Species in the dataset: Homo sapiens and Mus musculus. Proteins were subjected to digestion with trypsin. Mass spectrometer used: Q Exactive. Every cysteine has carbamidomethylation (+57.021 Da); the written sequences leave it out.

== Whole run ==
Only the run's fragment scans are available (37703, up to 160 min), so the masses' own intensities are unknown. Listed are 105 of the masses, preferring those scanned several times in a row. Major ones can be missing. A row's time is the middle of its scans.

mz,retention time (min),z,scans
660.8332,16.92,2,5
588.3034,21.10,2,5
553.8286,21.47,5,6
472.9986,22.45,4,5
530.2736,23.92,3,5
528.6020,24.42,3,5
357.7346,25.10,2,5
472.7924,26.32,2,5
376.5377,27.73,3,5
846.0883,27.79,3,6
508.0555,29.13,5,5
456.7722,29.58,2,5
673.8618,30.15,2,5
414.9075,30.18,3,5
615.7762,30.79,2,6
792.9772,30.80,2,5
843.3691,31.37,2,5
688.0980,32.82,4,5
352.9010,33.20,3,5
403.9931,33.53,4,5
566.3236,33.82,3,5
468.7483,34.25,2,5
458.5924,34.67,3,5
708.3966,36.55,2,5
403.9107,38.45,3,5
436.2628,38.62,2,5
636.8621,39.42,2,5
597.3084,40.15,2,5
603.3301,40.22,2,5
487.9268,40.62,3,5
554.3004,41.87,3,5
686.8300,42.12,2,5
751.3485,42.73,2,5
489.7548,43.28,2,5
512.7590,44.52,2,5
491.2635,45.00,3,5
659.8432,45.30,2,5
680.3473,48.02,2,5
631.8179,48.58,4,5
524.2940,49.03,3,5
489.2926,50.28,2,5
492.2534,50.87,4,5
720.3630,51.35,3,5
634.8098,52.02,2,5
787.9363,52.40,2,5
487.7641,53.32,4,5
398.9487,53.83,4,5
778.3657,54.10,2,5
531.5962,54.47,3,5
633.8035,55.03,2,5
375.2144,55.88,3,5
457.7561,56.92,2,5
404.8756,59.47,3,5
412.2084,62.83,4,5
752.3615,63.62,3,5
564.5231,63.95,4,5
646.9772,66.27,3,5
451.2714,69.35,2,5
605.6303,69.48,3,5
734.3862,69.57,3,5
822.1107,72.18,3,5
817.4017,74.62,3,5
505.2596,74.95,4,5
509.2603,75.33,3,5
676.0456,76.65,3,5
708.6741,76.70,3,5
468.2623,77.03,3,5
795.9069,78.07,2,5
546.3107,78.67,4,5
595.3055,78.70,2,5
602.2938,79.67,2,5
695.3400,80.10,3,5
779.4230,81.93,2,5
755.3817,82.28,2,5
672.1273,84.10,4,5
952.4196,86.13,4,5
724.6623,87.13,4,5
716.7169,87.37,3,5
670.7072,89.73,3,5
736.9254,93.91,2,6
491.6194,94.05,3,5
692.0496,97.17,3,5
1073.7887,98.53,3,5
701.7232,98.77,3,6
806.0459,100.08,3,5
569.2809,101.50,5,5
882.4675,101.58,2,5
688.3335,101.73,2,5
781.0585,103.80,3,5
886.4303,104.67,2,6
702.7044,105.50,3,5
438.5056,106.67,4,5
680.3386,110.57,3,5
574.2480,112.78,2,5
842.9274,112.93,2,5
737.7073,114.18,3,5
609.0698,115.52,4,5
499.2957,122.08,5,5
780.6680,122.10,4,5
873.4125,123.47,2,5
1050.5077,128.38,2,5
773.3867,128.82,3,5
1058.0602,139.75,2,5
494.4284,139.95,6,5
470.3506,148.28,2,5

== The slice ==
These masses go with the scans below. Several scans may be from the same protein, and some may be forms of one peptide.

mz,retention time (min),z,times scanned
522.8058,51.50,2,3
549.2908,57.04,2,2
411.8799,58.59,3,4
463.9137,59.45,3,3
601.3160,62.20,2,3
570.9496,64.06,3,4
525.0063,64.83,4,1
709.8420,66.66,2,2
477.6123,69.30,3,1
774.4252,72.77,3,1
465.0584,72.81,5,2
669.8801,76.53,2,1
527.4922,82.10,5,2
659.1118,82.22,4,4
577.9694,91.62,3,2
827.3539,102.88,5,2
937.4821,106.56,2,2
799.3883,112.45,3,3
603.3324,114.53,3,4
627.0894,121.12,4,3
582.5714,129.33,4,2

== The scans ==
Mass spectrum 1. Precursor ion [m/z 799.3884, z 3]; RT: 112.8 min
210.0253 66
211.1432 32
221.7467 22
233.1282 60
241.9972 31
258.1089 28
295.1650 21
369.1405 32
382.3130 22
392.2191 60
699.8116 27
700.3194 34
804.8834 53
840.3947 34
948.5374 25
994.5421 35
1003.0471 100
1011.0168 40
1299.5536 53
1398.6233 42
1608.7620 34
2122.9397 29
Peak annotations: {"y(11)": 1299.55, "y(12) +V": 1398.62, "y(12)(2+)": 699.81, "y(14) +PL": 1608.76, "y(14)(2+)": 804.88, "y(15)(2+) +A": 840.39, "y(12)(2+) 13C": 700.32}
Shortlist: {"FAQEQIAPLVSTMDENSKMEK": "60%"}
Protein: Short/branched chain specific acyl-CoA dehydrogenase, mitochondrial (ACADSB, P45954), if the peptide is right

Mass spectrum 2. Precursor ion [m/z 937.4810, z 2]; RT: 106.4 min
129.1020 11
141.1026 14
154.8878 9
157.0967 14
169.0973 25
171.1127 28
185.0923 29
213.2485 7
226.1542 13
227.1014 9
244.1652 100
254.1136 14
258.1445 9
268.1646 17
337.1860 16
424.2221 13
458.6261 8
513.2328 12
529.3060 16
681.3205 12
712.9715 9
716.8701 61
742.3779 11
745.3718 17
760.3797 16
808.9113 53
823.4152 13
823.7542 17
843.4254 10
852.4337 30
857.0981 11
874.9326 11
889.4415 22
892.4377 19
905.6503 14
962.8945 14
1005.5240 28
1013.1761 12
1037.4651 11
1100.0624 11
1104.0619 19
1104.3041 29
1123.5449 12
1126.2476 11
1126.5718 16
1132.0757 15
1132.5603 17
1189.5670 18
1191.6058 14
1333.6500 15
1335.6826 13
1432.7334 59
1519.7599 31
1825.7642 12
Peak annotations: {"y(2) +PK": 244.17, "y(7)": 745.37, "y(8) +F": 892.44, "y(9) +L": 1005.52, "y(13)": 1335.68, "y(14) +P": 1432.73, "y(14)(2+)": 716.87, "y(15) +S": 1519.76, "y(15)(2+)": 760.38, "y(16)(2+) +P": 808.91, "y(17)(2+) +S": 852.43, "b(2) +VA": 171.11, "b(3) +S": 258.14, "y(1)-H2O": 129.10, "y(2)-H2O": 226.15, "y(17)-H2O(2+)": 843.43, "b(4)-H2O": 337.19, "b(5)-H2O": 424.22, "internal GV": 157.10, "internal SP": 185.09, "internal PSPSGS": 513.23}
Shortlist: {"VASPSPSGSVLFTDEGVPK": "99%"}
Protein: Isoform 2 of NADH dehydrogenase [ubiquinone] flavoprotein 3, mitochondrial (NDUFV3, P56181-2)

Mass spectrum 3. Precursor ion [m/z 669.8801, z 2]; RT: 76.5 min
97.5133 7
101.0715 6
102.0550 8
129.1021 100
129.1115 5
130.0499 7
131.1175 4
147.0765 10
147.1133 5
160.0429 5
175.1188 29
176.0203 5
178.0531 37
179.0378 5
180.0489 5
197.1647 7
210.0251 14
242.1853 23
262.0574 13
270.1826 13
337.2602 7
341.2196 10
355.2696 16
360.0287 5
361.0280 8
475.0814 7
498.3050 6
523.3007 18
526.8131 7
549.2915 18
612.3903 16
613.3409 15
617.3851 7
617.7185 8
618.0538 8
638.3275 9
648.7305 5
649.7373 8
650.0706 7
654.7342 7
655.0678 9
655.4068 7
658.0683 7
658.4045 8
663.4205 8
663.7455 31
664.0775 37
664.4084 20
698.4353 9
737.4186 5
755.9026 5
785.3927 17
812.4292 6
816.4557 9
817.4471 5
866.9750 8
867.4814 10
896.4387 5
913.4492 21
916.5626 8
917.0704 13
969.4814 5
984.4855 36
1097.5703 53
Peak annotations: {"y(1) +K": 147.11, "y(4) +YGR": 523.30, "y(5) +D": 638.33, "y(6) +F": 785.39, "y(7) +Q": 913.45, "y(8) +A": 984.49, "y(9) +L": 1097.57, "y(9)(2+)": 549.29, "y(10)(2+) +K": 613.34, "b(2) +LK": 242.19, "b(3) +L": 355.27, "b(7)": 816.46, "y(1)-H2O": 129.10, "y(7)-NH3": 896.44, "b(3)-H2O": 337.26, "imm(Q)": 101.07, "imm(R)": 129.11}
Shortlist: {"LKLAQFDYGRK": "99%"}
Protein: ATPase family AAA domain-containing protein 3A (ATAD3A, Q9NVI7) (or a close relative)

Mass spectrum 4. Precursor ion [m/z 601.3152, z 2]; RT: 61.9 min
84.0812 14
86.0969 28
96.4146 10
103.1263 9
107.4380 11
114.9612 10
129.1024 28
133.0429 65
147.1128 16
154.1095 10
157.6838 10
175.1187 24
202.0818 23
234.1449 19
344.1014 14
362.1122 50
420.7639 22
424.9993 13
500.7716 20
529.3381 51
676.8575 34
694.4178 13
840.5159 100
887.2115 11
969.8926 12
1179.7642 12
Peak annotations: {"y(1) +K": 147.11, "y(2) +S": 234.14, "y(5) +PVV": 529.34, "y(8) +PLT": 840.52, "y(8)(2+)": 420.76, "y(9)(2+) +C": 500.77, "b(2) +NS": 202.08, "b(3) +C": 362.11, "y(1)-H2O": 129.10, "b(3)-H2O": 344.10, "imm(K-NH3)": 84.08, "imm(L/I)": 86.10, "imm(C(cam))": 133.04}
Shortlist: {"NSCPLTPVVSK": "99%"}
Protein: rRNA methyltransferase 1, mitochondrial (MRM1, Q6IN84)

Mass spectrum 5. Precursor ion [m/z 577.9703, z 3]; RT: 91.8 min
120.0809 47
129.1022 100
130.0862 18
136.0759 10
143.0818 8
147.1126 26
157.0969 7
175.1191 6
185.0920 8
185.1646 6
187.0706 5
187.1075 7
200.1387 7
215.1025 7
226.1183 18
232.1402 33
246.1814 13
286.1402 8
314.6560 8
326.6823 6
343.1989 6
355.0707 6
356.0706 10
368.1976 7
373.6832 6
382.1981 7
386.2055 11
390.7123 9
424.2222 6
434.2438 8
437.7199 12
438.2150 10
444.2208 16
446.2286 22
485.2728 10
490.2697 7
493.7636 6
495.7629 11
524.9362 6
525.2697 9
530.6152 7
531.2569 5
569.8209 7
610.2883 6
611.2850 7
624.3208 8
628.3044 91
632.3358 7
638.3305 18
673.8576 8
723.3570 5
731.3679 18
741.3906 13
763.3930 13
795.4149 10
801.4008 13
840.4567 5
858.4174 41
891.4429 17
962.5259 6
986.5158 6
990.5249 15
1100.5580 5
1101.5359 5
Peak annotations: {"y(1) +K": 147.11, "y(2) +V": 246.18, "y(4) +GM": 434.24, "y(6) +GF": 638.33, "y(7) +Y": 801.40, "y(8) +G": 858.42, "y(9) +K": 986.52, "y(9)(2+)": 493.76, "y(10) +N": 1100.56, "y(11)(2+) +F": 624.32, "y(12)(2+) +V": 673.86, "y(13)(2+) +D": 731.37, "y(14)(2+) +K": 795.41, "b(2) +AA": 143.08, "b(4) +KD": 386.21, "b(5) +V": 485.27, "b(6) +F": 632.34, "y(1)-H2O": 129.10, "y(1)-NH3": 130.09, "b(4)-H2O": 368.20, "b(4)-NH3(2+)": 185.09, "internal KDV": 343.20, "internal KDVF": 490.27, "imm(F)": 120.08, "imm(Y)": 136.08}
Shortlist: {"AAKDVFNKGYGFGMVK": "99%"}
Protein: Non-selective voltage-gated ion channel VDAC3 (VDAC3, Q9Y277)

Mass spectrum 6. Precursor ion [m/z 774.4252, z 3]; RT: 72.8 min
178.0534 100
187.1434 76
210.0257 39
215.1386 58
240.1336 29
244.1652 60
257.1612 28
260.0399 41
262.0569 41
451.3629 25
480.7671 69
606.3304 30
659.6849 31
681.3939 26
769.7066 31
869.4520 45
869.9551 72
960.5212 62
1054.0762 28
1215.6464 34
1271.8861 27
Peak annotations: {"y(2) +PK": 244.17, "y(5) +PHQ": 606.33, "y(8) +PEK": 960.52, "y(8)(2+)": 480.77, "y(15)(2+)": 869.45, "y(18)(2+) +LQK": 1054.08, "b(2) +TL": 215.14, "a(2)": 187.14, "internal QK": 257.16, "y(15)(2+) 13C": 869.96}
Shortlist: {"TLLQKPHVDITDPEKPHQPK": "90%"}
Protein: Isoform 2 of NADH dehydrogenase [ubiquinone] flavoprotein 3, mitochondrial (NDUFV3, P56181-2)

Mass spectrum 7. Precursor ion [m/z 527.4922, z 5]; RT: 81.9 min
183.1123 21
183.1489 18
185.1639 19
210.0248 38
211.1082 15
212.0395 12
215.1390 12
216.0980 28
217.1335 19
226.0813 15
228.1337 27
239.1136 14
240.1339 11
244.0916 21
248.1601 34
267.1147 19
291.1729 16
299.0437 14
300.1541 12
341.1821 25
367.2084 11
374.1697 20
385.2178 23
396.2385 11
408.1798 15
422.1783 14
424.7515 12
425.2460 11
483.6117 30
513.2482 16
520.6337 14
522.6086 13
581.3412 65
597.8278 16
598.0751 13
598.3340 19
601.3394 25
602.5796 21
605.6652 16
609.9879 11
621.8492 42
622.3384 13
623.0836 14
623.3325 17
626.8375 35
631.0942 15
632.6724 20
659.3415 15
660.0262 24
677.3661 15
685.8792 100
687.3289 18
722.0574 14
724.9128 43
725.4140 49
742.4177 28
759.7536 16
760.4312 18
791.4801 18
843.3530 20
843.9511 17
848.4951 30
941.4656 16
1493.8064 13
Peak annotations: {"y(2) +TK": 248.16, "y(3) +H": 385.22, "y(5) +PV": 581.34, "y(5)(2+)": 291.17, "y(7) +PL": 791.48, "y(7)(2+)": 396.24, "y(8) +G": 848.50, "y(8)(2+)": 424.75, "y(13)(2+)": 724.91, "y(13)(3+)": 483.61, "y(19)(3+)": 722.06, "y(20)(3+) +I": 759.75, "b(2) +LN": 228.13, "y(3)-H2O": 367.21, "b(2)-NH3": 211.11, "internal PFE": 374.17, "y(13)(2+) 13C": 725.41}
Shortlist: {"LNEIDKESQKPFEVKGPLPVHTK": "90%"}
Protein: Isoform 2 of NADH dehydrogenase [ubiquinone] flavoprotein 3, mitochondrial (NDUFV3, P56181-2)

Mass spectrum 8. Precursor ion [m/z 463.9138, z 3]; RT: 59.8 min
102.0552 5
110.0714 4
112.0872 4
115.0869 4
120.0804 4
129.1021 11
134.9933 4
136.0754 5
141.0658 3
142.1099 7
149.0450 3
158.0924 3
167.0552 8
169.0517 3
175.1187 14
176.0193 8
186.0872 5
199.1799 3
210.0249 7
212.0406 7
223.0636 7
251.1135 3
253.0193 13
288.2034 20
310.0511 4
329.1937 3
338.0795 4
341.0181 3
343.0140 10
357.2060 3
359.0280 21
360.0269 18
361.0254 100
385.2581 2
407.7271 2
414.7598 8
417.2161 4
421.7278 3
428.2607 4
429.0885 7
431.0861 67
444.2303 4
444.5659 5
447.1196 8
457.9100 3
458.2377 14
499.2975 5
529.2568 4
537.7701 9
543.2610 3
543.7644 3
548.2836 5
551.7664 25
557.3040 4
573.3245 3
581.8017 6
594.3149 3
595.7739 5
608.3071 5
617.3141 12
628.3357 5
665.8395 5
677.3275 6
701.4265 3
Peak annotations: {"y(1) +R": 175.12, "y(2) +L": 288.20, "y(4) +ME": 548.28, "y(5) +E": 677.33, "y(6)(2+) +R": 417.22, "y(9)(2+) +TVE": 581.80, "y(10)(2+) +A": 617.31, "b(3) +RAT": 329.19, "b(4) +V": 428.26, "b(5) +E": 557.30, "b(6)(2+) +R": 357.21, "b(7)(2+) +E": 421.73, "b(9)(2+) +ME": 551.77, "b(10)(2+) +L": 608.31, "y(1)-NH3": 158.09, "b(9)-NH3(2+)": 543.26, "p-H2O(3+)": 457.91, "p-NH3(3+)": 458.24, "imm(E)": 102.06, "imm(R-NH3)": 112.09, "b(9)-NH3(2+) 13C": 543.76}
Shortlist: {"RATVEREMELR": "99%"}
Protein: ATPase family AAA domain-containing protein 3A (ATAD3A, Q9NVI7) (or a close relative)

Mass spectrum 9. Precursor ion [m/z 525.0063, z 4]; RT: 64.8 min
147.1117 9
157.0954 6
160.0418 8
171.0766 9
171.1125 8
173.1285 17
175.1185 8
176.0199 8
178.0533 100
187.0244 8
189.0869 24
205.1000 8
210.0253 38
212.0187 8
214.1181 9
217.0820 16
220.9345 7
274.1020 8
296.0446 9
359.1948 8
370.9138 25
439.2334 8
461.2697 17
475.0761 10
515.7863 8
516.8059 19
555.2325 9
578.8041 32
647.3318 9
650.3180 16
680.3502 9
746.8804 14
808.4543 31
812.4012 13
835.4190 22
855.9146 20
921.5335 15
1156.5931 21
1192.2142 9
Peak annotations: {"y(1) +R": 175.12, "y(11)": 1156.59, "y(11)(2+)": 578.80, "y(12)(2+) +H": 647.33, "y(14)(2+) +AQ": 746.88, "y(15)(2+) +M": 812.40, "y(16)(2+) +S": 855.91, "b(2) +SE": 217.08, "b(3) +G": 274.10, "a(2)": 189.09}
Shortlist: {"SEGLSMAQHPGLSSGPEKER": "90%"}
Protein: rRNA methyltransferase 1, mitochondrial (MRM1, Q6IN84)

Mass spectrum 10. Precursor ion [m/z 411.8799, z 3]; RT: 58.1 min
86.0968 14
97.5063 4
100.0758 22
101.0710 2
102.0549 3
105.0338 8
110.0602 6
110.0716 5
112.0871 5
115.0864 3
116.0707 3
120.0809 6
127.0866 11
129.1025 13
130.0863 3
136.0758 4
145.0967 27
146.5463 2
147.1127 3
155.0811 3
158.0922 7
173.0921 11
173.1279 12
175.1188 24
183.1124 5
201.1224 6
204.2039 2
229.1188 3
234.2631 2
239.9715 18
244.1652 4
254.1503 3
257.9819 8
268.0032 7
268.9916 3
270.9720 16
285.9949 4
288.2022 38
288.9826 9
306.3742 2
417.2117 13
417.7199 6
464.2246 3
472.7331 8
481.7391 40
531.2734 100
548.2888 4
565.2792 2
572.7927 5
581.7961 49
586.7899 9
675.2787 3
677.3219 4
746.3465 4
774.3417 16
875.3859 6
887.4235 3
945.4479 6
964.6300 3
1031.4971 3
Against scan 8, the neutral mass is about 156.10 Da lighter. Shared peaks include scan 8's y(1), y(2), y(4), y(5) and y(9)(2+). Shifted by that mass: that scan's b(3) to 173.09 (b(2) here).
Peak annotations: {"y(1) +R": 175.12, "y(2) +L": 288.20, "y(4) +ME": 548.29, "y(5) +E": 677.32, "y(7)(2+) +ER": 481.74, "y(8)(2+) +V": 531.27, "y(9)(2+) +T": 581.80, "b(2) +AT": 173.09, "y(1)-NH3": 158.09, "y(7)-NH3": 945.45, "y(7)-H2O(2+)": 472.73, "y(9)-H2O(2+)": 572.79, "b(2)-H2O": 155.08, "b(3)-H2O": 254.15, "a(2)": 145.10, "a(3)": 244.17, "internal TV-CO": 173.13, "internal TV-H2O": 183.11, "internal TV": 201.12, "internal VE": 229.12, "imm(L/I)": 86.10, "imm(E)": 102.05, "imm(R-NH3)": 112.09}
Shortlist: {"ATVEREMELR": "99%"}
Protein: ATPase family AAA domain-containing protein 3A (ATAD3A, Q9NVI7) (or a close relative)

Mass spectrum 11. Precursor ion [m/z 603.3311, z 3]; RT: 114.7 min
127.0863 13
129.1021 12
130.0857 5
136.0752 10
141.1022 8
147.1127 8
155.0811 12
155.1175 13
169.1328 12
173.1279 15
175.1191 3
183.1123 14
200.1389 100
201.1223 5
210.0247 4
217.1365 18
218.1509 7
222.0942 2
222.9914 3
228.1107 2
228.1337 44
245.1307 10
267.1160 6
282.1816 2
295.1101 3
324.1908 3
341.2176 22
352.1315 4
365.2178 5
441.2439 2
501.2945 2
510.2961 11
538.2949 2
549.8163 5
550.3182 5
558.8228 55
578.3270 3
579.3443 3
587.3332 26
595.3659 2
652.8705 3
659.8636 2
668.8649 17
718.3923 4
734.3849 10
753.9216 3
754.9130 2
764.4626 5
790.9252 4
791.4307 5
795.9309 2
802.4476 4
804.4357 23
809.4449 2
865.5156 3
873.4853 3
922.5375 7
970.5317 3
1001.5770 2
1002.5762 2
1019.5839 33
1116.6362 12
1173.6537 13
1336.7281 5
Peak annotations: {"y(1) +K": 147.11, "y(2) +A": 218.15, "y(3) +F": 365.22, "y(3)(2+)": 183.11, "y(5) +TL": 579.34, "y(7) +GK": 764.46, "y(8) +T": 865.52, "y(9) +G": 922.54, "y(10) +P": 1019.58, "y(10)(2+)": 510.30, "y(11) +P": 1116.64, "y(11)(2+)": 558.82, "y(12) +G": 1173.65, "y(12)(2+)": 587.33, "y(13) +Y": 1336.73, "y(13)(2+)": 668.86, "y(14)(2+) +M": 734.38, "y(15)(2+) +L": 790.93, "b(2) +NI": 228.13, "b(3) +L": 341.22, "y(1)-H2O": 129.10, "y(1)-NH3": 130.09, "y(2)-NH3": 201.12, "y(10)-H2O": 1001.58, "y(10)-H2O(2+)": 501.29, "y(11)-H2O(2+)": 549.82, "y(12)-H2O(2+)": 578.33, "y(13)-H2O(2+)": 659.86, "b(3)-NH3": 324.19, "a(2)": 200.14, "internal GP-CO": 127.09, "internal GP": 155.08, "internal LM-CO": 217.14, "internal LM": 245.13, "internal MY-CO": 267.12, "internal MY": 295.11, "internal MYG": 352.13, "internal PGTGK": 441.24, "internal PPGTGK": 538.29, "imm(Y)": 136.08, "y(11)-H2O(2+) 13C": 550.32, "y(15)(2+) 13C": 791.43, "y(10)-H2O 13C": 1002.58}
Shortlist: {"NILMYGPPGTGKTLFAK": "99%"}
Protein: ATPase family AAA domain-containing protein 3A (ATAD3A, Q9NVI7)

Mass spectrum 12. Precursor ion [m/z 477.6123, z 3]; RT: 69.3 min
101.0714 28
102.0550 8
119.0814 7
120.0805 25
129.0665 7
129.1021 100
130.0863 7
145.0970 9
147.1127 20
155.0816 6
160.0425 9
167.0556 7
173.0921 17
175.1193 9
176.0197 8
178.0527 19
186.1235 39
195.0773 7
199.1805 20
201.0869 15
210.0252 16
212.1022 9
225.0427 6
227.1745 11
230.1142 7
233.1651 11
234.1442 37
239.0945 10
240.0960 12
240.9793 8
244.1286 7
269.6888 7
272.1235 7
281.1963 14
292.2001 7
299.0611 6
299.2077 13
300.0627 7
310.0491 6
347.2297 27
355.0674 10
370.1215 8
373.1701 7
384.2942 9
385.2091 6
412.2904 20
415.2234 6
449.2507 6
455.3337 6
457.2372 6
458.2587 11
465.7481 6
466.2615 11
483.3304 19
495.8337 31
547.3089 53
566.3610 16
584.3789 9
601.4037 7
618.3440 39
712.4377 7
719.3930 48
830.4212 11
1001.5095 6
Peak annotations: {"y(1) +K": 147.11, "y(2) +S": 234.14, "y(3) +L": 347.23, "y(5) +AE": 547.31, "y(6) +A": 618.34, "y(7) +T": 719.39, "b(2) +GK": 186.12, "b(3) +L": 299.21, "b(4) +L": 412.29, "b(5) +A": 483.33, "b(6) +T": 584.38, "b(7) +Q": 712.44, "y(1)-H2O": 129.10, "y(1)-NH3": 130.09, "y(4)-H2O": 458.26, "y(8)-NH3": 830.42, "y(8)-H2O(2+)": 415.22, "y(9)-H2O(2+)": 465.75, "b(3)-H2O": 281.20, "b(5)-H2O(2+)": 233.17, "b(6)-H2O": 566.36, "a(4)": 384.29, "a(5)": 455.33, "internal AT-CO": 145.10, "internal AT-H2O": 155.08, "internal AT": 173.09, "internal LL-CO": 199.18, "internal AE": 201.09, "internal TQ-H2O": 212.10, "internal LL": 227.17, "internal TQ": 230.11, "internal TAA": 244.13, "internal AAE": 272.12, "internal TAAE": 373.17, "internal AAEL": 385.21, "imm(Q)": 101.07, "imm(E)": 102.06}
Shortlist: {"GKLLATQTAAELSK": "99%"}
Protein: Isoform 2 of NADH dehydrogenase [ubiquinone] flavoprotein 3, mitochondrial (NDUFV3, P56181-2)

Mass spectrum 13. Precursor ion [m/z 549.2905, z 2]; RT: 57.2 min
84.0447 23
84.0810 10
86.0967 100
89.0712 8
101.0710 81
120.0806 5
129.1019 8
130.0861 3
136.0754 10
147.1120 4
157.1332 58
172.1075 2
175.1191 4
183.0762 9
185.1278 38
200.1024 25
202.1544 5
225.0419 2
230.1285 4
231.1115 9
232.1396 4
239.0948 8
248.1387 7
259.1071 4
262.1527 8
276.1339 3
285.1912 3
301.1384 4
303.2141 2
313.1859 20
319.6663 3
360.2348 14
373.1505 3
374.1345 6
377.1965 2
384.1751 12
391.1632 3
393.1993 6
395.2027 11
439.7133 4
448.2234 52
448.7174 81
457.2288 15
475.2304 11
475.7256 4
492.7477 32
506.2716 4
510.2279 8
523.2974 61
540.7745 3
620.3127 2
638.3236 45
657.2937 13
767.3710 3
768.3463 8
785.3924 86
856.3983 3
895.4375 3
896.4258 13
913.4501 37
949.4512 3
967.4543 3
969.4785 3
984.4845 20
Against scan 3, this peptide measures about 241.18 Da lighter. Shared peaks include scan 3's y(1), y(4), y(5), y(6), y(7) and y(8). Shifted by that mass, divided by the ion's charge: that scan's y(10)(2+) to 492.75 (y(8)(2+) here).
Peak annotations: {"y(1) +K": 147.11, "y(2) +R": 303.21, "y(3) +G": 360.23, "y(4) +Y": 523.30, "y(4)(2+)": 262.15, "y(5) +D": 638.32, "y(5)(2+)": 319.67, "y(6) +F": 785.39, "y(6)(2+)": 393.20, "y(7) +Q": 913.45, "y(7)(2+)": 457.23, "y(8) +A": 984.48, "y(8)(2+)": 492.75, "b(2) +LA": 185.13, "b(3) +Q": 313.19, "y(1)-H2O": 129.10, "y(1)-NH3": 130.09, "y(4)-NH3": 506.27, "y(5)-H2O": 620.31, "y(7)-H2O": 895.44, "y(7)-NH3": 896.43, "y(7)-H2O(2+)": 448.22, "y(7)-NH3(2+)": 448.72, "y(8)-NH3": 967.45, "a(2)": 157.13, "a(3)": 285.19, "p-NH3(2+)": 540.77, "internal AQ-CO": 172.11, "internal AQ": 200.10, "internal QF-CO": 248.14, "internal QF": 276.13, "internal QFD": 391.16, "imm(Q-NH3)": 84.04, "imm(K-NH3)": 84.08, "imm(L/I)": 86.10, "imm(Q)": 101.07, "imm(F)": 120.08, "imm(Y)": 136.08}
Shortlist: {"LAQFDYGRK": "99%"}
Protein: ATPase family AAA domain-containing protein 3A (ATAD3A, Q9NVI7) (or a close relative)

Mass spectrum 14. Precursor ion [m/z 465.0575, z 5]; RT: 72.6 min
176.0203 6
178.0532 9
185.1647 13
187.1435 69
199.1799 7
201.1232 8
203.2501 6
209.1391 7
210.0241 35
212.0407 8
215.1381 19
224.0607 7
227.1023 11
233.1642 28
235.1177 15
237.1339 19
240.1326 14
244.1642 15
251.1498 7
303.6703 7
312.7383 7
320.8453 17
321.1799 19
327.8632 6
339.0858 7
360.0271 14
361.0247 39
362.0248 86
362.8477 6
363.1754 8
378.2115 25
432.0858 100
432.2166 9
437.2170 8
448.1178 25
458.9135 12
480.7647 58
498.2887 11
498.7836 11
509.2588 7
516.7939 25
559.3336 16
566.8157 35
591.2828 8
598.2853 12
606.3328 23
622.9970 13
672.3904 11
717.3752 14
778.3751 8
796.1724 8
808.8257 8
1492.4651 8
The same neutral mass as scan 6, at another charge and at about the same time. The peaks in common include that scan's b(2), y(2), y(5) and y(8)(2+).
Peak annotations: {"y(2) +PK": 244.16, "y(5) +PHQ": 606.33, "y(5)(2+)": 303.67, "y(8)(2+) +PEK": 480.76, "y(8)(3+)": 320.85, "b(2) +TL": 215.14, "b(9)(2+)": 516.79, "a(2)": 187.14, "internal PHQ": 363.18, "y(8)(3+) 13C": 321.18}
Shortlist: {"TLLQKPHVDITDPEKPHQPK": "90%"}
Protein: Isoform 2 of NADH dehydrogenase [ubiquinone] flavoprotein 3, mitochondrial (NDUFV3, P56181-2)

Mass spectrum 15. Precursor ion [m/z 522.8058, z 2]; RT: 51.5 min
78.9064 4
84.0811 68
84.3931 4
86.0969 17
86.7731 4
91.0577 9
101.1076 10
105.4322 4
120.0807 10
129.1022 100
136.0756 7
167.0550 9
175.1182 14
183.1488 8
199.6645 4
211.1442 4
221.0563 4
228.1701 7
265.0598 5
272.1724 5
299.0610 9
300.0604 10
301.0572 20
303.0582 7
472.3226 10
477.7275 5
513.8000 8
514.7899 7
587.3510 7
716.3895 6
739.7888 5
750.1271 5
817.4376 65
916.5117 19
Peak annotations: {"y(1) +R": 175.12, "y(4) +ALI": 472.32, "y(5) +D": 587.35, "y(6) +E": 716.39, "y(7) +T": 817.44, "y(8) +V": 916.51, "b(2) +KV": 228.17, "b(2)-NH3": 211.14, "a(1)": 101.11, "p-H2O(2+)": 513.80, "imm(K-NH3)": 84.08, "imm(L/I)": 86.10}
Shortlist: {"KVTEDALIR": "99%"}
Protein: 2',5'-phosphodiesterase 12 (PDE12, Q6L8Q7)

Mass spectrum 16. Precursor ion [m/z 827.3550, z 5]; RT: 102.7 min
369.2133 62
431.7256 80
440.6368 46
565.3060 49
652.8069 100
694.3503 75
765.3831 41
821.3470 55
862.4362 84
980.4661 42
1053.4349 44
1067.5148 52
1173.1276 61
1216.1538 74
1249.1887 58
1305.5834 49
Peak annotations: no assignments
Shortlist: unassigned

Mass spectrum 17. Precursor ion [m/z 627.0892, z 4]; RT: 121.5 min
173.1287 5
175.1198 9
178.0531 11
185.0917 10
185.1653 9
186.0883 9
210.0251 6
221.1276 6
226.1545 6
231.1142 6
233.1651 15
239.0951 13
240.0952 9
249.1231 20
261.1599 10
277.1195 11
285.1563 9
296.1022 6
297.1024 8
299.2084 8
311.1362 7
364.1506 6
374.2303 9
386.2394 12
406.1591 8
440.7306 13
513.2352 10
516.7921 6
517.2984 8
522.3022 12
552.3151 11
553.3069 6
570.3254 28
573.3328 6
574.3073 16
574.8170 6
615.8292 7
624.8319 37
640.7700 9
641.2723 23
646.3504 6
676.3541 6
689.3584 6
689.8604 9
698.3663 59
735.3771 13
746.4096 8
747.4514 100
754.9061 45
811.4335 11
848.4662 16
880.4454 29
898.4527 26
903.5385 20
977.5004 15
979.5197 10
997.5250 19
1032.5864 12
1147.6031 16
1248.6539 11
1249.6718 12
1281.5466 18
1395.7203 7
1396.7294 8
Peak annotations: {"y(1) +R": 175.12, "y(4) +FLS": 522.30, "y(6) +PK": 747.45, "y(6)(2+)": 374.23, "y(8) +GV": 903.54, "y(9) +E": 1032.59, "y(9)(2+)": 516.79, "y(10) +D": 1147.60, "y(10)(2+)": 574.31, "y(11) +T": 1248.65, "y(11)(2+)": 624.83, "y(12) +F": 1395.72, "y(12)(2+)": 698.37, "y(13)(2+) +L": 754.91, "b(3) +KVA": 299.21, "b(4) +S": 386.24, "b(6) +PS": 570.33, "b(9) +PSG": 811.43, "b(10) +S": 898.45, "b(11) +V": 997.53, "y(11)-H2O(2+)": 615.83, "y(12)-H2O(2+)": 689.36, "y(12)-NH3(2+)": 689.86, "b(6)-H2O": 552.32, "b(6)-NH3": 553.31, "b(10)-H2O": 880.45, "b(10)-H2O(2+)": 440.73, "b(11)-H2O": 979.52, "internal SP": 185.09, "internal FT-CO": 221.13, "internal PK": 226.15, "internal FT-H2O": 231.11, "internal LF-CO": 233.17, "internal FT": 249.12, "internal LF": 261.16, "internal FTD": 364.15, "y(12) 13C": 1396.73}
Shortlist: {"KVASPSPSGSVLFTDEGVPKFLSR": "99%"}
Protein: Isoform 2 of NADH dehydrogenase [ubiquinone] flavoprotein 3, mitochondrial (NDUFV3, P56181-2)

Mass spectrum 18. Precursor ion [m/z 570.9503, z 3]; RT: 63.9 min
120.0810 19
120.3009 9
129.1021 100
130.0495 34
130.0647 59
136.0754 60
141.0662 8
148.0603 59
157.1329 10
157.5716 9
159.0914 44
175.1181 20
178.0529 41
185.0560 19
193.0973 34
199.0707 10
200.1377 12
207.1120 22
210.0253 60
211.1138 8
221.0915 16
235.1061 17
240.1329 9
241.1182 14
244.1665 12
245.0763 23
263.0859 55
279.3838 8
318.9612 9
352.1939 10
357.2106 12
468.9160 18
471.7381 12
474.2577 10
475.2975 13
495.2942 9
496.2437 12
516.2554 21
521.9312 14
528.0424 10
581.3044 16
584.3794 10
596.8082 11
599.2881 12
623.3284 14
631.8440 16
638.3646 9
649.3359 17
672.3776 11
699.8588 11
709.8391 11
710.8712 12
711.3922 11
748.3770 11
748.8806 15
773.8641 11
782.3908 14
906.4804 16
Peak annotations: {"y(1) +E": 148.06, "y(2) +D": 263.09, "b(3) +KEV": 357.21, "b(5) +KV": 584.38, "b(8)(2+) +NKY": 495.29, "b(11)(2+) +GDT": 631.84, "b(13)(2+) +WD": 782.39, "y(1)-H2O": 130.05, "y(2)-H2O": 245.08, "b(2)-H2O": 240.13, "b(2)-NH3": 241.12, "b(11)-NH3(2+)": 623.33, "imm(Y)": 136.08, "imm(W)": 159.09}
Shortlist: {"KEVKVNKYGDTWDE": "90%"}
Protein: OCIA domain-containing protein 1 (OCIAD1, Q9NX40)

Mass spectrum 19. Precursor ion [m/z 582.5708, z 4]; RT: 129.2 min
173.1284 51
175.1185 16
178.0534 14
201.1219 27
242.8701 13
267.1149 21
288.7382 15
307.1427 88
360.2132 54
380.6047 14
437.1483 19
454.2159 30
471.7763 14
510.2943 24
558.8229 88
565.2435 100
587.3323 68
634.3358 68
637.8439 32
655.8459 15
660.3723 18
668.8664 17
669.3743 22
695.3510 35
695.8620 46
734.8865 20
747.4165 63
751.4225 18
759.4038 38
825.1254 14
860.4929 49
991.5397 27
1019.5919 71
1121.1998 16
Compared with scan 11, the neutral mass is about 519.28 Da heavier. Shared peaks include that scan's y(10), y(10)(2+), y(11)(2+), y(12)(2+) and y(13)(2+). Moved by the same mass: that scan's b(2) to 747.42 (b(6) here), b(3) to 860.49 (b(7) here).
Peak annotations: {"y(10)": 1019.59, "y(10)(2+)": 510.29, "y(11)(2+) +P": 558.82, "y(12)(2+) +G": 587.33, "y(13)(2+) +Y": 668.87, "b(2) +SL": 201.12, "b(5) +YRN": 634.34, "b(6) +I": 747.42, "b(7) +L": 860.49, "b(8) +M": 991.54, "a(2)": 173.13, "y(13)(2+) 13C": 669.37}
Shortlist: {"SLYRNILMYGPPGTGKTLFAK": "90%"}
Protein: ATPase family AAA domain-containing protein 3A (ATAD3A, Q9NVI7)

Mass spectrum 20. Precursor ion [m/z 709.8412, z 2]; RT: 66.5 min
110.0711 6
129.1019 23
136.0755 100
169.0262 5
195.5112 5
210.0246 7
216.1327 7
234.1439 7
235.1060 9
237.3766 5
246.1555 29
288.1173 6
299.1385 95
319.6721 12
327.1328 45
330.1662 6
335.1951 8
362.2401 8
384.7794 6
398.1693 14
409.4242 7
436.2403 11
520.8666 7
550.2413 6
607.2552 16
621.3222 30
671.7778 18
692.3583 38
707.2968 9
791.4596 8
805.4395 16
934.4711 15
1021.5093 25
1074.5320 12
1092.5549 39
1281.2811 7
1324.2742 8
Peak annotations: {"y(2) +SK": 234.14, "y(3) +T": 335.20, "y(4) +T": 436.24, "y(6) +GQ": 621.32, "y(7) +A": 692.36, "y(8) +I": 805.44, "y(9) +E": 934.47, "y(10) +S": 1021.51, "y(11) +A": 1092.55, "b(2) +YY": 327.13, "b(3) +A": 398.17, "y(1)-H2O": 129.10, "y(2)-H2O": 216.13, "y(11)-H2O": 1074.53, "a(2)": 299.14, "internal YA": 235.11, "internal ASE": 288.12, "internal SEI": 330.17, "imm(Y)": 136.08}
Shortlist: {"YYASEIAGQTTSK": "99%"}
Protein: Short/branched chain specific acyl-CoA dehydrogenase, mitochondrial (ACADSB, P45954)

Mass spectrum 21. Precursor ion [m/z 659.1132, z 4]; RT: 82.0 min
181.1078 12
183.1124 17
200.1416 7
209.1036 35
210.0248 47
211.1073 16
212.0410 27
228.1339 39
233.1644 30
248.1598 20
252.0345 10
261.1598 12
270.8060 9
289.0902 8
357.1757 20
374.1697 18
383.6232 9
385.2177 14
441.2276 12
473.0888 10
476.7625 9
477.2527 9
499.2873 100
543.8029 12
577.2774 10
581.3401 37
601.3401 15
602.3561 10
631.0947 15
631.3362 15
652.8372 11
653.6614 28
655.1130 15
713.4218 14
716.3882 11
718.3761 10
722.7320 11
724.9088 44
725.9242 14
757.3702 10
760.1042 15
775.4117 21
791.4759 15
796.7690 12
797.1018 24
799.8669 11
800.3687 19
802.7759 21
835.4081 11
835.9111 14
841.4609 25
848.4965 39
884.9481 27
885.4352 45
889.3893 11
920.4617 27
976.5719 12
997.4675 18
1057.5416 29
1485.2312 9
Same neutral mass as scan 7, at another charge and at about the same time. The peaks in common include that scan's b(2), y(2), y(3), y(5), y(7), y(8) and y(13)(2+).
Peak annotations: {"y(2) +TK": 248.16, "y(3) +H": 385.22, "y(5) +PV": 581.34, "y(7) +PL": 791.48, "y(8) +G": 848.50, "y(13)(2+)": 724.91, "y(21)(3+)": 802.78, "b(2) +LN": 228.13, "b(3) +E": 357.18, "b(12)(3+)": 477.25, "b(2)-NH3": 211.11, "a(2)": 200.14, "internal PFE": 374.17}
Shortlist: {"LNEIDKESQKPFEVKGPLPVHTK": "90%"}
Protein: Isoform 2 of NADH dehydrogenase [ubiquinone] flavoprotein 3, mitochondrial (NDUFV3, P56181-2)

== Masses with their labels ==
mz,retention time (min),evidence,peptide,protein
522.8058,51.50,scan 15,KVTEDALIR,PDE12
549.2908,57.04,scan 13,LAQFDYGRK,ATAD3A (or a close relative)
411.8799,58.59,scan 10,ATVEREMELR,ATAD3A (or a close relative)
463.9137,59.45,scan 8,RATVEREMELR,ATAD3A (or a close relative)
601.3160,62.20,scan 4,NSCPLTPVVSK,MRM1
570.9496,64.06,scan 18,KEVKVNKYGDTWDE,OCIAD1
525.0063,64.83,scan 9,SEGLSMAQHPGLSSGPEKER,MRM1
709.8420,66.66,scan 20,YYASEIAGQTTSK,ACADSB
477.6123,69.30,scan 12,GKLLATQTAAELSK,NDUFV3
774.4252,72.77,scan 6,TLLQKPHVDITDPEKPHQPK,NDUFV3
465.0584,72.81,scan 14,TLLQKPHVDITDPEKPHQPK,NDUFV3
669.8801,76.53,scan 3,LKLAQFDYGRK,ATAD3A (or a close relative)
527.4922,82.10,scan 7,LNEIDKESQKPFEVKGPLPVHTK,NDUFV3
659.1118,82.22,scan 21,LNEIDKESQKPFEVKGPLPVHTK,NDUFV3
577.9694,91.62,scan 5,AAKDVFNKGYGFGMVK,VDAC3
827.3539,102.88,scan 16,unknown,-
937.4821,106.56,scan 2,VASPSPSGSVLFTDEGVPK,NDUFV3
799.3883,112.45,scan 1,FAQEQIAPLVSTMDENSKMEK (uncertain),"ACADSB, if the peptide is right"
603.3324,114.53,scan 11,NILMYGPPGTGKTLFAK,ATAD3A
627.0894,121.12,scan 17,KVASPSPSGSVLFTDEGVPKFLSR,NDUFV3
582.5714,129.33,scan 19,SLYRNILMYGPPGTGKTLFAK,ATAD3A

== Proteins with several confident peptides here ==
- Scans 2, 6, 7, 12, 14, 17 and 21: 5 peptides of Isoform 2 of NADH dehydrogenase [ubiquinone] flavoprotein 3, mitochondrial (NDUFV3, P56181-2). These scans cover residues 65-78, 95-118, 209-228 and 274-296 of its 473 residues.
- Scans 3, 8, 10, 11, 13 and 19: 6 peptides of ATPase family AAA domain-containing protein 3A (ATAD3A, Q9NVI7). These scans cover residues 171-181, 343-363 and 504-514 of its 586 residues. 4 of the peptides could also come from a close relative.
- Scans 4 and 9: 2 peptides of rRNA methyltransferase 1, mitochondrial (MRM1, Q6IN84). These scans cover residues 180-190 and 330-349 of its 353 residues.